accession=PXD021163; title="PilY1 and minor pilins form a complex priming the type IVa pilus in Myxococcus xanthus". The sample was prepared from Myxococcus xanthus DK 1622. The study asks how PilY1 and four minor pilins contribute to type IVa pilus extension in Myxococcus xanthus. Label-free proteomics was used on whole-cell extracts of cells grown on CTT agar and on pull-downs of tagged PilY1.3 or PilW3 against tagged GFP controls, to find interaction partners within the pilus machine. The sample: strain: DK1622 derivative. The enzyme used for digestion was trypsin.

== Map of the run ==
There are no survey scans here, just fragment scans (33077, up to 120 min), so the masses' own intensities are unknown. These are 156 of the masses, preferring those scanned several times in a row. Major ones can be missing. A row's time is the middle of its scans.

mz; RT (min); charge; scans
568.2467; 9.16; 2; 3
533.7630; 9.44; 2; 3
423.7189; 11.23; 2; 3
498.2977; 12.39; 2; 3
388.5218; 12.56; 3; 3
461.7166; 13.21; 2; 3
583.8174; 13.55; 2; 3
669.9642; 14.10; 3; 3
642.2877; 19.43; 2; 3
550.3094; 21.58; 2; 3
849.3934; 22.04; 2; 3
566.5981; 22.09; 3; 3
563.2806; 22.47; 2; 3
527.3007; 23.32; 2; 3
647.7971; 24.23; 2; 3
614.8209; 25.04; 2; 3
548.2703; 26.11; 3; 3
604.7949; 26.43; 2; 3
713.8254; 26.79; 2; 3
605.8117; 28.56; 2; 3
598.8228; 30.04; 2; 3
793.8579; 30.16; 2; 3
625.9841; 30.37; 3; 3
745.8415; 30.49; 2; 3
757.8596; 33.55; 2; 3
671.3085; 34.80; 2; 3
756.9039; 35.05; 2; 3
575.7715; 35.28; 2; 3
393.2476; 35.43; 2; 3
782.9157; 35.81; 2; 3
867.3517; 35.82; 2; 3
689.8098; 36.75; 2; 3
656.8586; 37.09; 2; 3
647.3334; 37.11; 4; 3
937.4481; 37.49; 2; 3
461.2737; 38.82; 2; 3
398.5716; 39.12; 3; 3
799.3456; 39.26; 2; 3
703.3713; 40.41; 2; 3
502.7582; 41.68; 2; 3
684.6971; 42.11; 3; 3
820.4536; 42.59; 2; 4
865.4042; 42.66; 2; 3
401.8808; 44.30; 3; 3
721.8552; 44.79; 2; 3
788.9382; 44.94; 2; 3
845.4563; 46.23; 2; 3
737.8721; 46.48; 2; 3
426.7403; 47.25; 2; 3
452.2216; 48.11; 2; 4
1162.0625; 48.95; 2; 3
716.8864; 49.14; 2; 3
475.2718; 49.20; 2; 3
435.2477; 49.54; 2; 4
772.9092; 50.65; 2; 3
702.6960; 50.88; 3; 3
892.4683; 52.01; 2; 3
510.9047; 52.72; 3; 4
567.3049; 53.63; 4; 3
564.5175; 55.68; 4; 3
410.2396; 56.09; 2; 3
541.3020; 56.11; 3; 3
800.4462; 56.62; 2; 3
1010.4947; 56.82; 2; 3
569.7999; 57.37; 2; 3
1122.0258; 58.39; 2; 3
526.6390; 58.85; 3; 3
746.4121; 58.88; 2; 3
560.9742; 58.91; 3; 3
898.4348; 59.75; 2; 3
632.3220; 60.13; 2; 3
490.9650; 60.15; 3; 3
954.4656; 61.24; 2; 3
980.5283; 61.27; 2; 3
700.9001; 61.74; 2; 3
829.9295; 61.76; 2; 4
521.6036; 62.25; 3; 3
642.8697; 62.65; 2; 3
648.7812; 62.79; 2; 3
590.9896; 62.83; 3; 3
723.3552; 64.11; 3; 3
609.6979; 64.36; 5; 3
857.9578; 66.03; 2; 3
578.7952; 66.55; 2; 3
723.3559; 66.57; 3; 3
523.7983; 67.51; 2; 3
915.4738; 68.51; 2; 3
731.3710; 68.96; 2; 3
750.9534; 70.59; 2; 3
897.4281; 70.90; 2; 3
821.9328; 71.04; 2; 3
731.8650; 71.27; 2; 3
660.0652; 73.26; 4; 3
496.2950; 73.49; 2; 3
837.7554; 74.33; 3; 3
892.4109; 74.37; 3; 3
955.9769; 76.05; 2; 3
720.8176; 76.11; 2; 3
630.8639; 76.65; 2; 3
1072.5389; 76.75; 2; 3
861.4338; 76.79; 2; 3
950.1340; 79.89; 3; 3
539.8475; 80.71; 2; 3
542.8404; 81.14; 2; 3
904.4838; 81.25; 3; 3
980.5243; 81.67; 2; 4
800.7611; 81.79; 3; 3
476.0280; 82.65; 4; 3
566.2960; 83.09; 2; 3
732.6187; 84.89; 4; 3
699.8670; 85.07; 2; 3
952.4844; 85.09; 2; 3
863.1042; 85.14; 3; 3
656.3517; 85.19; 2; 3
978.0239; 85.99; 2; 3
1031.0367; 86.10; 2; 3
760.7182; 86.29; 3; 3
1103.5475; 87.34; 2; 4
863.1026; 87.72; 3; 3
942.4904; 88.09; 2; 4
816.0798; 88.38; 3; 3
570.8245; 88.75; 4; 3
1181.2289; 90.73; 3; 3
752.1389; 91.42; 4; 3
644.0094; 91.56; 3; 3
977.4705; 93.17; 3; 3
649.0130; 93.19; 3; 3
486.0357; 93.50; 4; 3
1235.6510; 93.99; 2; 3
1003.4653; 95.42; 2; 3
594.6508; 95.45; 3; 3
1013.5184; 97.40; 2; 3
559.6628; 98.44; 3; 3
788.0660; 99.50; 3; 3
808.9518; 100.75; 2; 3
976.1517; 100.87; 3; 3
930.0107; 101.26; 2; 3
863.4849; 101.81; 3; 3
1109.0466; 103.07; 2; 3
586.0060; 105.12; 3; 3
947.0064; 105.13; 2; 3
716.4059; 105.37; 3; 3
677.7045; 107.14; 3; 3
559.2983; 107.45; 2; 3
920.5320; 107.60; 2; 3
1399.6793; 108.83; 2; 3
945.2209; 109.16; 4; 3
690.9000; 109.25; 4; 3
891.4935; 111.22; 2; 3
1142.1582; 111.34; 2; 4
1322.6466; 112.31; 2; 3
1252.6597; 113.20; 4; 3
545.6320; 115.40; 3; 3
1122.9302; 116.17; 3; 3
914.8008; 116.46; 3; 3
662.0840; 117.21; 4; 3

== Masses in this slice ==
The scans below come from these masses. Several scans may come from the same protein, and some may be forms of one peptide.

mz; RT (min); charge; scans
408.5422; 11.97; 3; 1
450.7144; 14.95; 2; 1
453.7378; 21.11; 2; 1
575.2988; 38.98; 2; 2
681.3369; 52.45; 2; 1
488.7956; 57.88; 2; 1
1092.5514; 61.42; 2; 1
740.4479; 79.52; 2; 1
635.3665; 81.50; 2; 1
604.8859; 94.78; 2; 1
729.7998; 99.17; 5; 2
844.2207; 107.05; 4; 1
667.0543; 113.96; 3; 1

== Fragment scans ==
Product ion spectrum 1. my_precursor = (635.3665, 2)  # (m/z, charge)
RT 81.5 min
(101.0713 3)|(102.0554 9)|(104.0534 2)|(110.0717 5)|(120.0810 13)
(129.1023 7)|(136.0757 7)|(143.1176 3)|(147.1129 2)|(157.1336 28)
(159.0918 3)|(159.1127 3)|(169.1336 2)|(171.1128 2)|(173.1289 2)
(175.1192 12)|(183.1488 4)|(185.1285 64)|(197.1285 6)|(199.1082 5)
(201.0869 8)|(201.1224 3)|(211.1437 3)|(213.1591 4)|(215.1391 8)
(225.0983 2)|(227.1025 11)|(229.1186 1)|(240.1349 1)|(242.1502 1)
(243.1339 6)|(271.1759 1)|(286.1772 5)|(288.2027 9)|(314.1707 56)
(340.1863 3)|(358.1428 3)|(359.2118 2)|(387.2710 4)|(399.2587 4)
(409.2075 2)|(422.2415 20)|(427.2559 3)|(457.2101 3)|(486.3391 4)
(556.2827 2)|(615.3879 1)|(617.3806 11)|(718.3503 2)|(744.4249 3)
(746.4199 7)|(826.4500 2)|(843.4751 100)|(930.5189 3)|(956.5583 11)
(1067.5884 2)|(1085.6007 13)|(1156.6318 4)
Call: LAELPEMVVLR
Conf.: 0.99
Assigned peaks:
- 175.12: y(1)+
- 288.20: y(2)+
- 387.27: y(3)+
- 486.34: y(4)+
- 617.38: y(5)+
- 746.42: y(6)+
- 843.48: y(7)+
- 422.24: y(7)++
- 956.56: y(8)+
- 1085.60: y(9)+
- 1156.63: y(10)+
- 185.13: b(2)+
- 314.17: b(3)+
- 427.26: b(4)+
- 271.18: y(2)-NH3+
- 826.45: y(7)-NH3+
- 1067.59: y(9)-H2O+
- 157.13: a(2)+
- 286.18: a(3)+
- 399.26: a(4)+
- 183.15: internal LP-CO
- 199.11: internal PE-CO
- 201.09: internal AE
- 211.14: internal LP
- 213.16: internal VL
- 215.14: internal EL-CO
- 227.10: internal PE
- 243.13: internal EL
- 340.19: internal ELP
- 358.14: internal PEM
- 457.21: internal PEMV
- 556.28: internal PEMVV
- 102.06: imm. E
- 104.05: imm. M

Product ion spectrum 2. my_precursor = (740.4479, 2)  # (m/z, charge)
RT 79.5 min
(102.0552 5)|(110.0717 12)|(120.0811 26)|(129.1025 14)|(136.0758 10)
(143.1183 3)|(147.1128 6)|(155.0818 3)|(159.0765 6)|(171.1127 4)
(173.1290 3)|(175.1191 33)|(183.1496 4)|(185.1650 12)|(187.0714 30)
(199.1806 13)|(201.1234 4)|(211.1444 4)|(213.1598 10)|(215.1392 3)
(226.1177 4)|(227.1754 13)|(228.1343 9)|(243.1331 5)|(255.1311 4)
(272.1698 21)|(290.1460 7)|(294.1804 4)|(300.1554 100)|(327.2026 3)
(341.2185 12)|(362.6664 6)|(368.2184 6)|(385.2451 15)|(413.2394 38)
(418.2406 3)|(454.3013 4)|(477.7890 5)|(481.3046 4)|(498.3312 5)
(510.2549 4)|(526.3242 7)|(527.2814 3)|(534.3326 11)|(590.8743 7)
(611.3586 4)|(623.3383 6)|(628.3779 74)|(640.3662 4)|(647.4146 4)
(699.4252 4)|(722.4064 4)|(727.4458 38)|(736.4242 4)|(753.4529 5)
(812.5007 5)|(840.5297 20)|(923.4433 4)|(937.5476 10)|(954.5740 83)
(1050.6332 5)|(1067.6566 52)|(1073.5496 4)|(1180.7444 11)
Call: GELLINLVPLKDR
Conf.: 0.99
Assigned peaks:
- 175.12: y(1)+
- 290.15: y(2)+
- 418.24: y(3)+
- 628.38: y(5)+
- 727.45: y(6)+
- 840.53: y(7)+
- 954.57: y(8)+
- 477.79: y(8)++
- 1067.66: y(9)+
- 534.33: y(9)++
- 1180.74: y(10)+
- 590.87: y(10)++
- 647.41: y(11)++
- 187.07: b(2)+
- 300.16: b(3)+
- 413.24: b(4)+
- 526.32: b(5)+
- 640.37: b(6)+
- 753.45: b(7)+
- 937.55: y(8)-NH3+
- 1050.63: y(9)-NH3+
- 623.34: b(6)-NH3+
- 736.42: b(7)-NH3+
- 159.08: a(2)+
- 385.25: a(4)+
- 498.33: a(5)+
- 183.15: internal PL-CO
- 185.17: internal LV-CO
- 199.18: internal LL-CO
- 211.14: internal PL
- 213.16: internal LV
- 215.14: internal EL-CO
- 227.18: internal LL
- 228.13: internal IN
- 243.13: internal EL
- 327.20: internal NLV
- 341.22: internal LIN
- 454.30: internal LLIN
- 102.06: imm. E

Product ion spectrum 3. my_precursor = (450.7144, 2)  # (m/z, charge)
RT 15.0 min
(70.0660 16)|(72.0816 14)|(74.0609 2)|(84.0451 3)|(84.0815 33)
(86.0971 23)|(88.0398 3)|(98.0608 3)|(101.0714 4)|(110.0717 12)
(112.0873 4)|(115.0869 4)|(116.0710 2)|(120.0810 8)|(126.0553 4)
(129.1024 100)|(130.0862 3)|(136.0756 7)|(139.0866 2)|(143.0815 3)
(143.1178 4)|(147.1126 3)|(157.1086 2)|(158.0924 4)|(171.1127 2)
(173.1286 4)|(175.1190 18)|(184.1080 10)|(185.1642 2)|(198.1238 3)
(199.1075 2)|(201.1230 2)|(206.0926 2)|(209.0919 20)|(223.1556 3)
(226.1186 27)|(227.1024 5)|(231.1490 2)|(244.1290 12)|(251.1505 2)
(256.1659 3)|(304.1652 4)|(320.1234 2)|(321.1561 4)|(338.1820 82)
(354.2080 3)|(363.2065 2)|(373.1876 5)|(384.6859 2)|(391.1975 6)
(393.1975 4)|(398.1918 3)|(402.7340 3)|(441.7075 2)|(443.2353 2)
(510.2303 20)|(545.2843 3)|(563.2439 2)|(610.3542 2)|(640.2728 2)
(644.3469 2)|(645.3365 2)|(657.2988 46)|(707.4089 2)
Call: DKFGDYR
Conf.: 0.99
Assigned peaks:
- 175.12: y(1)+
- 338.18: y(2)+
- 510.23: y(4)+
- 657.30: y(5)+
- 393.20: y(6)++
- 244.13: b(2)+
- 391.20: b(3)+
- 563.24: b(5)+
- 157.11: y(1)-H2O+
- 158.09: y(1)-NH3+
- 321.16: y(2)-NH3+
- 640.27: y(5)-NH3+
- 384.69: y(6)-NH3++
- 226.12: b(2)-H2O+
- 227.10: b(2)-NH3+
- 373.19: b(3)-H2O+
- 88.04: a(1)+
- 363.21: a(3)+
- 441.71: precursor-H2O++
- 320.12: internal FGD
- 84.08: imm. K-NH3
- 112.09: imm. R-NH3
- 120.08: imm. F
- 136.08: imm. Y

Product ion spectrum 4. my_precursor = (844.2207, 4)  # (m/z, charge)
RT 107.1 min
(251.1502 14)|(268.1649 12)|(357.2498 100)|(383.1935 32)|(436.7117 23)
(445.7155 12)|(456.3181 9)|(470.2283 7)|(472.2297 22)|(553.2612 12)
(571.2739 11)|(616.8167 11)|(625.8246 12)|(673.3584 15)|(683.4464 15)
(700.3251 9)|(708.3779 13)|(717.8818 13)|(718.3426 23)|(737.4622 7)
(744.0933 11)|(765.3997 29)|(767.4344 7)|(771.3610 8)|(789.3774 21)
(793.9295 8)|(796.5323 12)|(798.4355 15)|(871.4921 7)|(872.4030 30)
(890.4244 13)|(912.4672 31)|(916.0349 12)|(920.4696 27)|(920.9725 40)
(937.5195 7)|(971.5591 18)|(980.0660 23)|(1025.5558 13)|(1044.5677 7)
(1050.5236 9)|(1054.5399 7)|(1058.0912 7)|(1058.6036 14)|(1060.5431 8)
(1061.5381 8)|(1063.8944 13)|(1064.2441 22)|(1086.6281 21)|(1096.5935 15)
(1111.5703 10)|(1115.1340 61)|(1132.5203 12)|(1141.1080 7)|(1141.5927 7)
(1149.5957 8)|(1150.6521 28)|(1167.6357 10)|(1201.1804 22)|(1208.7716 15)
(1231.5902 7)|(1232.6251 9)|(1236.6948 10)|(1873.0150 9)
Call: ALPGIDSTFATAGGGVQEEVHKGELLINLVPLK
Conf.: 0.90
Assigned peaks:
- 357.25: y(3)+
- 456.32: y(4)+
- 683.45: y(6)+
- 796.53: y(7)+
- 1208.77: y(11)+
- 737.46: y(13)++
- 916.03: y(16)++
- 980.07: y(17)++
- 1086.63: y(20)++
- 1115.13: y(21)++
- 1150.65: y(22)++
- 767.43: y(22)+++
- 1201.18: y(23)++
- 1236.69: y(24)++
- 1063.89: y(31)+++
- 971.56: y(17)-NH3++
- 268.16: internal LPG
- 383.19: internal PGID
- 470.23: internal PGIDS
- 571.27: internal PGIDST

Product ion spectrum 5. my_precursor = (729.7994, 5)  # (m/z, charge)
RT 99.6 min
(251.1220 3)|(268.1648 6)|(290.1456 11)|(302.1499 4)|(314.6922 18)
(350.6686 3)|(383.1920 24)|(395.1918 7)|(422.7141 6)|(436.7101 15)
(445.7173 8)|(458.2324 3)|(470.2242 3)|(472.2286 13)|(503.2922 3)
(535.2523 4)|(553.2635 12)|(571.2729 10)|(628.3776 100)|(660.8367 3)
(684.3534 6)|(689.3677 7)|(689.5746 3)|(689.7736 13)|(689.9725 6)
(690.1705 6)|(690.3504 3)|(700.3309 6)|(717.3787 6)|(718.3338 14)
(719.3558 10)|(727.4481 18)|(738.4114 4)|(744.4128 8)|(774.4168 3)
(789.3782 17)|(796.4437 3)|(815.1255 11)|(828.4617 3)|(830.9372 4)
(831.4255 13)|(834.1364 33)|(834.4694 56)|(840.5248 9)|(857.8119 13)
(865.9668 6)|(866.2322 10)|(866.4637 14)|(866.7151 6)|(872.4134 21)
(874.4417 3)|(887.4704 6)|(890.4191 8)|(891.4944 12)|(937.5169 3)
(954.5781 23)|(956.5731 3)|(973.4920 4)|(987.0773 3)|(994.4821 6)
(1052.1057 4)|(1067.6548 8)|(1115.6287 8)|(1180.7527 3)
Compared with scan 4, the neutral mass is about 271.11 Da heavier. Moved by the same mass, divided by the ion's charge: scan 4's y(7)+ to 1067.65 (y(9)+ here), y(17)++ to 1115.63 (y(19)++ here), y(22)+++ to 857.81 (y(24)+++ here).
Call: ALPGIDSTFATAGGGVQEEVHKGELLINLVPLKDR
Conf.: 0.90
Assigned peaks:
- 290.15: y(2)+
- 628.38: y(5)+
- 314.69: y(5)++
- 727.45: y(6)+
- 840.52: y(7)+
- 954.58: y(8)+
- 1067.65: y(9)+
- 987.08: y(17)++
- 1115.63: y(19)++
- 815.13: y(22)+++
- 834.14: y(23)+++
- 857.81: y(24)+++
- 891.49: y(25)+++
- 973.49: b(10)+
- 268.16: internal LPG
- 383.19: internal PGID
- 470.22: internal PGIDS
- 571.27: internal PGIDST
- 834.47: y(23)+++ M+1

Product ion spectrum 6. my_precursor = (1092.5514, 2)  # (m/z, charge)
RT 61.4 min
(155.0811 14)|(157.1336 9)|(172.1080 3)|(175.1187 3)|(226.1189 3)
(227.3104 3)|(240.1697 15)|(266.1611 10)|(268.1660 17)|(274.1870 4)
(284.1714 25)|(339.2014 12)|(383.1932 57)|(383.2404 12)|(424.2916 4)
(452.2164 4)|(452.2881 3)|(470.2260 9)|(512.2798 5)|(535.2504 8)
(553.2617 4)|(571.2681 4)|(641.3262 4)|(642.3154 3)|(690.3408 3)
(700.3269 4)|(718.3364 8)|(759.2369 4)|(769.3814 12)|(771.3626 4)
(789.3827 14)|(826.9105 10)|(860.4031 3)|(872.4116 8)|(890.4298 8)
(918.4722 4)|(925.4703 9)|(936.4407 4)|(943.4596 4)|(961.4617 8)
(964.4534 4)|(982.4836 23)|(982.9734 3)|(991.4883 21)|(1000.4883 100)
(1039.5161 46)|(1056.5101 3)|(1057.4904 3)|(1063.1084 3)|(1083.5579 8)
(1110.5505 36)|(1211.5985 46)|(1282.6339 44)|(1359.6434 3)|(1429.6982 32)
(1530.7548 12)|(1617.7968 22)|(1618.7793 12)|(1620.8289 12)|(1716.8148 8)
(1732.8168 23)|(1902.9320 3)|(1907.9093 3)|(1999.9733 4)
Call: ALPGIDSTFATAGGGVQEEVHK
Conf.: 0.99
Assigned peaks:
- 284.17: y(2)+
- 383.24: y(3)+
- 512.28: y(4)+
- 641.33: y(5)+
- 769.38: y(6)+
- 925.47: y(8)+
- 982.48: y(9)+
- 1039.52: y(10)+
- 1110.55: y(11)+
- 1211.60: y(12)+
- 1282.63: y(13)+
- 1429.70: y(14)+
- 1530.75: y(15)+
- 1617.80: y(16)+
- 1732.82: y(17)+
- 1902.93: y(19)+
- 1999.97: y(20)+
- 1000.49: y(20)++
- 339.20: b(4)+
- 452.29: b(5)+
- 266.16: y(2)-H2O+
- 943.46: y(19)-NH3++
- 991.49: y(20)-H2O++
- 157.13: a(2)+
- 424.29: a(5)+
- 1083.56: precursor-H2O++
- 155.08: internal PG
- 268.17: internal LPG
- 383.19: internal PGID
- 470.23: internal PGIDS
- 571.27: internal PGIDST

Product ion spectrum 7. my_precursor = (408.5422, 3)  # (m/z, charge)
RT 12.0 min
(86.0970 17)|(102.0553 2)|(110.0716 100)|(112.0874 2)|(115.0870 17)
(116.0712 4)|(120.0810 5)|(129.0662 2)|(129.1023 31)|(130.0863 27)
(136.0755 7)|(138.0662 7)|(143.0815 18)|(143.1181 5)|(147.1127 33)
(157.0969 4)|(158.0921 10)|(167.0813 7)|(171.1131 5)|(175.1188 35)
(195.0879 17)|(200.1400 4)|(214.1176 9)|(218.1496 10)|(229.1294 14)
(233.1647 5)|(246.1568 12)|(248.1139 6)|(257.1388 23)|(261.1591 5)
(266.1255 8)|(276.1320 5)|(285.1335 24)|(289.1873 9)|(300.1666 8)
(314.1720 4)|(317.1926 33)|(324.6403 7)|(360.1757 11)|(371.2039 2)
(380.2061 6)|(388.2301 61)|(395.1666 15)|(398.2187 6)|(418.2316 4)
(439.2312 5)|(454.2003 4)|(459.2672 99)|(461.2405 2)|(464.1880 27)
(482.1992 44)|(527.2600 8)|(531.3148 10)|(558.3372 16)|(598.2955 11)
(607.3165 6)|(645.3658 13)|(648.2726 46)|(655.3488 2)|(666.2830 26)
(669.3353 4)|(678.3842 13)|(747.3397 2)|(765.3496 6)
Call: HGAESPSVAAAAR
Conf.: 0.99
Assigned peaks:
- 175.12: y(1)+
- 246.16: y(2)+
- 317.19: y(3)+
- 388.23: y(4)+
- 459.27: y(5)+
- 558.34: y(6)+
- 645.37: y(7)+
- 195.09: b(2)+
- 266.13: b(3)+
- 395.17: b(4)+
- 482.20: b(5)+
- 666.28: b(7)+
- 765.35: b(8)+
- 158.09: y(1)-NH3+
- 229.13: y(2)-NH3+
- 300.17: y(3)-NH3+
- 371.20: y(4)-NH3+
- 248.11: b(3)-H2O+
- 464.19: b(5)-H2O+
- 648.27: b(7)-H2O+
- 324.64: b(7)-H2O++
- 747.34: b(8)-H2O+
- 115.09: internal AA-CO
- 129.07: internal GA
- 143.08: internal AA
- 143.12: internal VA-CO
- 171.11: internal VA
- 214.12: internal AAA
- 102.06: imm. E
- 110.07: imm. H
- 112.09: imm. R-NH3

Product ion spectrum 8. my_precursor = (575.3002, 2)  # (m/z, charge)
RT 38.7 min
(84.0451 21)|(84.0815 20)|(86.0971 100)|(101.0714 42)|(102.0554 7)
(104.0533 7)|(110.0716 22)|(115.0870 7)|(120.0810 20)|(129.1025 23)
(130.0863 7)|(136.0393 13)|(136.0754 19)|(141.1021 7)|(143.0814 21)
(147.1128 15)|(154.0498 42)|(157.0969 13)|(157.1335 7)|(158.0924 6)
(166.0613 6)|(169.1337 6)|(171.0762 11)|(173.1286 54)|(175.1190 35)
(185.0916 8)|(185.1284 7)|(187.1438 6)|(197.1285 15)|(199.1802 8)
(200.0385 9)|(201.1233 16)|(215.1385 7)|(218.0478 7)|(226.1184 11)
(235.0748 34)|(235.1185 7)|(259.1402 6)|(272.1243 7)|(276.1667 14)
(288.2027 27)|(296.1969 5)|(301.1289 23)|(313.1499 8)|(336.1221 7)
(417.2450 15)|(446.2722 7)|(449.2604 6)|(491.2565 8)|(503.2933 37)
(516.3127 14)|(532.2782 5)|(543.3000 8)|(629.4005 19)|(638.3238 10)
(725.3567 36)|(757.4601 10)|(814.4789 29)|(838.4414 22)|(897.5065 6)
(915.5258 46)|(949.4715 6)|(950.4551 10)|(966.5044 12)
Call: SM(ox)TGQLVELR
Conf.: 0.99
Assigned peaks:
- 175.12: y(1)+
- 288.20: y(2)+
- 417.25: y(3)+
- 516.31: y(4)+
- 629.40: y(5)+
- 757.46: y(6)+
- 814.48: y(7)+
- 915.53: y(8)+
- 235.07: b(2)+
- 336.12: b(3)+
- 158.09: y(1)-NH3+
- 449.26: y(8)-H2O++
- 171.08: b(2)-CH4SO+
- 272.12: b(3)-CH4SO+
- 543.30: precursor-CH4SO++
- 84.05: imm. E-H2O
- 86.10: imm. L/I
- 101.07: imm. Q
- 102.06: imm. E
- 104.05: imm. M

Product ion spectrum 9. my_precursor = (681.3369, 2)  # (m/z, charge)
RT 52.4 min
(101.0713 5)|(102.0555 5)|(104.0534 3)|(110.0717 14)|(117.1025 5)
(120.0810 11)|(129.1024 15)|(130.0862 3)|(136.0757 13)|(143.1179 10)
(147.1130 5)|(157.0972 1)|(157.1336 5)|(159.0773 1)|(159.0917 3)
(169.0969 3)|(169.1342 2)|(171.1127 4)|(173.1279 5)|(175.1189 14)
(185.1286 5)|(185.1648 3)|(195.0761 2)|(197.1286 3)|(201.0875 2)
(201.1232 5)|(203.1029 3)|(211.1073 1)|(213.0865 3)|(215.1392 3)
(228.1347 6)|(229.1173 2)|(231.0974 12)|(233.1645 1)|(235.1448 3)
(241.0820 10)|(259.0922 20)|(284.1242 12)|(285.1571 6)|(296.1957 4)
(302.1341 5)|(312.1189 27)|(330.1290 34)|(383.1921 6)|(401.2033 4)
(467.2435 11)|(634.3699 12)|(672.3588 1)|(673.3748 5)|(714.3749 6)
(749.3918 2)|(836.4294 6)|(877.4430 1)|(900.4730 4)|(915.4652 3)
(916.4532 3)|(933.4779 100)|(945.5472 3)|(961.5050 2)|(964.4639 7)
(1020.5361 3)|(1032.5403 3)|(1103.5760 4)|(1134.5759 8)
Call: EEAVPSDAQLFR
Conf.: 0.99
Assigned peaks:
- 175.12: y(1)+
- 634.37: y(5)+
- 749.39: y(6)+
- 836.43: y(7)+
- 933.48: y(8)+
- 467.24: y(8)++
- 1032.54: y(9)+
- 1103.58: y(10)+
- 259.09: b(2)+
- 330.13: b(3)+
- 915.47: y(8)-H2O+
- 916.45: y(8)-NH3+
- 241.08: b(2)-H2O+
- 312.12: b(3)-H2O+
- 102.06: a(1)+
- 231.10: a(2)+
- 302.13: a(3)+
- 143.12: internal AV-CO
- 169.13: internal VP-CO
- 171.11: internal AV
- 197.13: internal VP
- 201.09: internal EA
- 101.07: imm. Q
- 120.08: imm. F

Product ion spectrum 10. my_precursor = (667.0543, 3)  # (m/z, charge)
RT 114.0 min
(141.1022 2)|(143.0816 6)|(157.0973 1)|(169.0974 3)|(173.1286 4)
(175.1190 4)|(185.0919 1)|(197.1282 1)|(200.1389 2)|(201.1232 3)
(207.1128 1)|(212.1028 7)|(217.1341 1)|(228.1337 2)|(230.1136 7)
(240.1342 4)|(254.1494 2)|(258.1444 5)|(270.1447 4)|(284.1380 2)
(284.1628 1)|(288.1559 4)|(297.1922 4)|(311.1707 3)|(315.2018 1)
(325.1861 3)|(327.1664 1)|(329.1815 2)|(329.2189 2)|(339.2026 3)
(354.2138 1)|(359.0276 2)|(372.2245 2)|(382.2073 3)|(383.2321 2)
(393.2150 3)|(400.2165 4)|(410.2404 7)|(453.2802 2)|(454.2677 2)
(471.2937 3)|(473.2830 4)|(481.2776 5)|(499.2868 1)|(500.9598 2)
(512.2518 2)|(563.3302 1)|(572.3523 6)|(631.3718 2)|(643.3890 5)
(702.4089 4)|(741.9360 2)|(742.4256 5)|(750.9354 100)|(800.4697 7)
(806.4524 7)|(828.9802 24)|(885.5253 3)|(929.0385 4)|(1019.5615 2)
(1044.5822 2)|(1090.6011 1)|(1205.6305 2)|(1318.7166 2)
Call: AASLGVPAASLGATLRAFLGR
Conf.: 0.90
Assigned peaks:
- 175.12: y(1)+
- 563.33: y(5)+
- 631.37: y(12)++
- 702.41: y(14)++
- 750.94: y(15)++
- 800.47: y(16)++
- 828.98: y(17)++
- 885.53: y(18)++
- 929.04: y(19)++
- 143.08: b(2)+
- 230.11: b(3)+
- 400.22: b(5)+
- 499.29: b(6)+
- 741.94: y(15)-H2O++
- 742.43: y(15)-NH3++
- 212.10: b(3)-H2O+
- 325.19: b(4)-H2O+
- 382.21: b(5)-H2O+
- 481.28: b(6)-H2O+
- 372.22: a(5)+
- 471.29: a(6)+
- 141.10: internal PA-CO
- 157.10: internal GV
- 169.10: internal PA
- 173.13: internal SL-CO
- 197.13: internal VP
- 201.12: internal SL
- 240.13: internal PAA
- 254.15: internal GVP
- 258.14: internal SLG
- 327.17: internal PAAS
- 329.18: internal ASLG
- 339.20: internal VPAA
Looks chimeric with: SSILPWLDAGGVYAVANLR [z=3] - b(3)+ 288.16, y(4)+ 473.28, y(5)+ 572.35, y(6)+ 643.39, y(7)+ 806.45, y(10)+ 1019.56, y(11)+ 1090.60, y(12)+ 1205.63, y(13)+ 1318.72

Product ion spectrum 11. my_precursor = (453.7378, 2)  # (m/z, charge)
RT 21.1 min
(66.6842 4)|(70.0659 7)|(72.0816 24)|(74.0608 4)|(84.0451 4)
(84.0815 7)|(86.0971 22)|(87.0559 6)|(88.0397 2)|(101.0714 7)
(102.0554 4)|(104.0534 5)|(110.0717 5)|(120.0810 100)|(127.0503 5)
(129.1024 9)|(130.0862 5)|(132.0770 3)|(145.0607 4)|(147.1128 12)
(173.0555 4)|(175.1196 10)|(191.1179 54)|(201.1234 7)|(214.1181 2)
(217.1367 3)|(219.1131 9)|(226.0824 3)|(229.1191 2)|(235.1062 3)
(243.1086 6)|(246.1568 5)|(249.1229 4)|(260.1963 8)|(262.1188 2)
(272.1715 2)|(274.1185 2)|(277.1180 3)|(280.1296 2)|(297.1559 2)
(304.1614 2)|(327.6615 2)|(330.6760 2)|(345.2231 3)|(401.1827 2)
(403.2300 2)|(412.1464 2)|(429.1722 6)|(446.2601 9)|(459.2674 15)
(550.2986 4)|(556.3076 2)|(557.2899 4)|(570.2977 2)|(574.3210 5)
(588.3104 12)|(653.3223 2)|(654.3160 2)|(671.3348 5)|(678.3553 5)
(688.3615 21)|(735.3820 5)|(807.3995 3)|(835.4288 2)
Call: AFNQGELK
Conf.: 0.99
Assigned peaks:
- 147.11: y(1)+
- 260.20: y(2)+
- 446.26: y(4)+
- 574.32: y(5)+
- 688.36: y(6)+
- 835.43: y(7)+
- 219.11: b(2)+
- 129.10: y(1)-H2O+
- 130.09: y(1)-NH3+
- 556.31: y(5)-H2O+
- 557.29: y(5)-NH3+
- 671.33: y(6)-NH3+
- 191.12: a(2)+
- 243.11: internal NQ
- 262.12: internal FN
- 429.17: internal NQGE
- 84.05: imm. E-H2O
- 84.08: imm. K-NH3
- 86.10: imm. L/I
- 87.06: imm. N
- 101.07: imm. Q
- 102.06: imm. E
- 120.08: imm. F
Looks chimeric with: GDFENVAR [z=2] - b(2)+ 173.06, y(1)+ 175.12, y(2)+ 246.16, y(3)+ 345.22, y(4)+ 459.27, y(5)+ 588.31, y(6)+ 735.38

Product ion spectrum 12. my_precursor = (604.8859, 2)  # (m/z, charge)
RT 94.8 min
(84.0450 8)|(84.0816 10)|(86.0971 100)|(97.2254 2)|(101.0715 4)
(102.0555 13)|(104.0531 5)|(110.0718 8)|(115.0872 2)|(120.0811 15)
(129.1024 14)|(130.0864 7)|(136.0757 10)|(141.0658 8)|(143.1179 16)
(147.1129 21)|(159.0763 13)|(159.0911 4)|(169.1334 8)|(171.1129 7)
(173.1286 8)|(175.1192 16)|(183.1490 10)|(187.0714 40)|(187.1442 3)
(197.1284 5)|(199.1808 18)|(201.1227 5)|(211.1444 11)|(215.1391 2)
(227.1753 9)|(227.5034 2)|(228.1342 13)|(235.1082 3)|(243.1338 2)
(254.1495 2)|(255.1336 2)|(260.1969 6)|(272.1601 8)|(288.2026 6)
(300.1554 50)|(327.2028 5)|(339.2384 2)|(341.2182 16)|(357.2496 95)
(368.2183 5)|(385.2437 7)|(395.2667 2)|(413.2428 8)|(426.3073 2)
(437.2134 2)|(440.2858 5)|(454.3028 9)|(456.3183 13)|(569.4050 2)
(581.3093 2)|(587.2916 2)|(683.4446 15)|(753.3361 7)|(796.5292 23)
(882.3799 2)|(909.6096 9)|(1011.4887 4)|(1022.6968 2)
Relative to scan 2, the neutral mass is about 271.12 Da lighter. Recurring here: that scan's b(2)+, b(3)+ and b(4)+. Shifted by that mass: that scan's y(3)+ to 147.11 (y(1)+ here), y(5)+ to 357.25 (y(3)+ here), y(6)+ to 456.32 (y(4)+ here), y(7)+ to 569.41 (y(5)+ here), y(8)+ to 683.44 (y(6)+ here).
Call: GELLINLVPLK
Conf.: 0.99
Assigned peaks:
- 147.11: y(1)+
- 260.20: y(2)+
- 357.25: y(3)+
- 456.32: y(4)+
- 569.41: y(5)+
- 683.44: y(6)+
- 796.53: y(7)+
- 909.61: y(8)+
- 1022.70: y(9)+
- 187.07: b(2)+
- 300.16: b(3)+
- 413.24: b(4)+
- 129.10: y(1)-H2O+
- 130.09: y(1)-NH3+
- 339.24: y(3)-H2O+
- 159.08: a(2)+
- 272.16: a(3)+
- 385.24: a(4)+
- 169.13: internal VP-CO
- 183.15: internal PL-CO
- 197.13: internal VP
- 199.18: internal LL-CO
- 211.14: internal PL
- 215.14: internal EL-CO
- 227.18: internal LL
- 228.13: internal IN
- 243.13: internal EL
- 327.20: internal NLV
- 341.22: internal LIN
- 440.29: internal INLV
- 454.30: internal LLIN
- 84.05: imm. E-H2O
- 84.08: imm. K-NH3
- 86.10: imm. L/I
- 102.06: imm. E

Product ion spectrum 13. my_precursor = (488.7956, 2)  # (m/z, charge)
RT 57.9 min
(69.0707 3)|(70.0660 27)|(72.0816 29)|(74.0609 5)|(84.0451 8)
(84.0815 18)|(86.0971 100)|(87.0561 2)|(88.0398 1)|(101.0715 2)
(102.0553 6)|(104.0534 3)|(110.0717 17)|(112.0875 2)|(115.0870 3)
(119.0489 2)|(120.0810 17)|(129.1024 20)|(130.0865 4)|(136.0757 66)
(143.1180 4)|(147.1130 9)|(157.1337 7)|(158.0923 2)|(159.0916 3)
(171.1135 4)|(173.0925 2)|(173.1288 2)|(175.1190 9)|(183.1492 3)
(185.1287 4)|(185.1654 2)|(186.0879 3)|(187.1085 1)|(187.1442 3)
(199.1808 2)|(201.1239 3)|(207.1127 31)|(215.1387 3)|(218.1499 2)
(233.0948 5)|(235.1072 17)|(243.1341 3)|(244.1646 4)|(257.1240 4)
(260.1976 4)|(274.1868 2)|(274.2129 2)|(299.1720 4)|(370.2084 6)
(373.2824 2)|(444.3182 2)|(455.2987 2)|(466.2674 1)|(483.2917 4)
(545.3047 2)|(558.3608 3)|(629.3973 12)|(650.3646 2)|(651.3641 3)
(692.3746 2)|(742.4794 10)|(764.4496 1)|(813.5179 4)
Call: YAIANALLK
Conf.: 0.99
Assigned peaks:
- 147.11: y(1)+
- 260.20: y(2)+
- 373.28: y(3)+
- 444.32: y(4)+
- 558.36: y(5)+
- 629.40: y(6)+
- 742.48: y(7)+
- 813.52: y(8)+
- 235.11: b(2)+
- 129.10: y(1)-H2O+
- 130.09: y(1)-NH3+
- 207.11: a(2)+
- 157.13: internal AI-CO
- 158.09: internal AN-CO
- 185.13: internal AI
- 186.09: internal AN
- 257.12: internal ANA
- 299.17: internal IAN
- 370.21: internal AIAN
- 84.08: imm. K-NH3
- 86.10: imm. L/I
- 87.06: imm. N
- 136.08: imm. Y

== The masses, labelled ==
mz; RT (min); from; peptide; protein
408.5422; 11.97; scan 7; HGAESPSVAAAAR; RND transporter, hydrophobe/amphiphile efflux-1 (HAE1) family (Q1D847)
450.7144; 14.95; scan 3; DKFGDYR; RND transporter, hydrophobe/amphiphile efflux-1 (HAE1) family (Q1D847)
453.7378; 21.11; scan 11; AFNQGELK; RND transporter, hydrophobe/amphiphile efflux-1 (HAE1) family (Q1D847)
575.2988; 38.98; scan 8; SM(ox)TGQLVELR; RND transporter, hydrophobe/amphiphile efflux-1 (HAE1) family (Q1D847)
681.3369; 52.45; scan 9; EEAVPSDAQLFR; Uncharacterized protein (Q1DG55)
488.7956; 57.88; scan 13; YAIANALLK; Uncharacterized protein (Q1DG55)
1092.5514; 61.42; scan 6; ALPGIDSTFATAGGGVQEEVHK; RND transporter, hydrophobe/amphiphile efflux-1 (HAE1) family (Q1D847)
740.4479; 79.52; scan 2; GELLINLVPLKDR; RND transporter, hydrophobe/amphiphile efflux-1 (HAE1) family (Q1D847)
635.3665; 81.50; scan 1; LAELPEMVVLR; Uncharacterized protein (Q1DG55)
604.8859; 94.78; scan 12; GELLINLVPLK; RND transporter, hydrophobe/amphiphile efflux-1 (HAE1) family (Q1D847)
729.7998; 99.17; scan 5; ALPGIDSTFATAGGGVQEEVHKGELLINLVPLKDR; RND transporter, hydrophobe/amphiphile efflux-1 (HAE1) family (Q1D847)
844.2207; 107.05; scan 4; ALPGIDSTFATAGGGVQEEVHKGELLINLVPLK; RND transporter, hydrophobe/amphiphile efflux-1 (HAE1) family (Q1D847)
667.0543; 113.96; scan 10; AASLGVPAASLGATLRAFLGR; RND transporter, hydrophobe/amphiphile efflux-1 (HAE1) family (Q1D847)

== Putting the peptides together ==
- Scans 1, 9 and 13: 3 peptides of Uncharacterized protein (MXAN_0085, Q1DG55). These scans cover residues 108-116 and 147-169 of its 195 residues.
- Scans 2, 3, 4, 5, 6, 7, 8, 10, 11 and 12: 10 peptides of RND transporter, hydrophobe/amphiphile efflux-1 (HAE1) family (MXAN_2967, Q1D847). These scans cover residues 583-625, 710-737, 767-776 and 1030-1042 of its 1046 residues.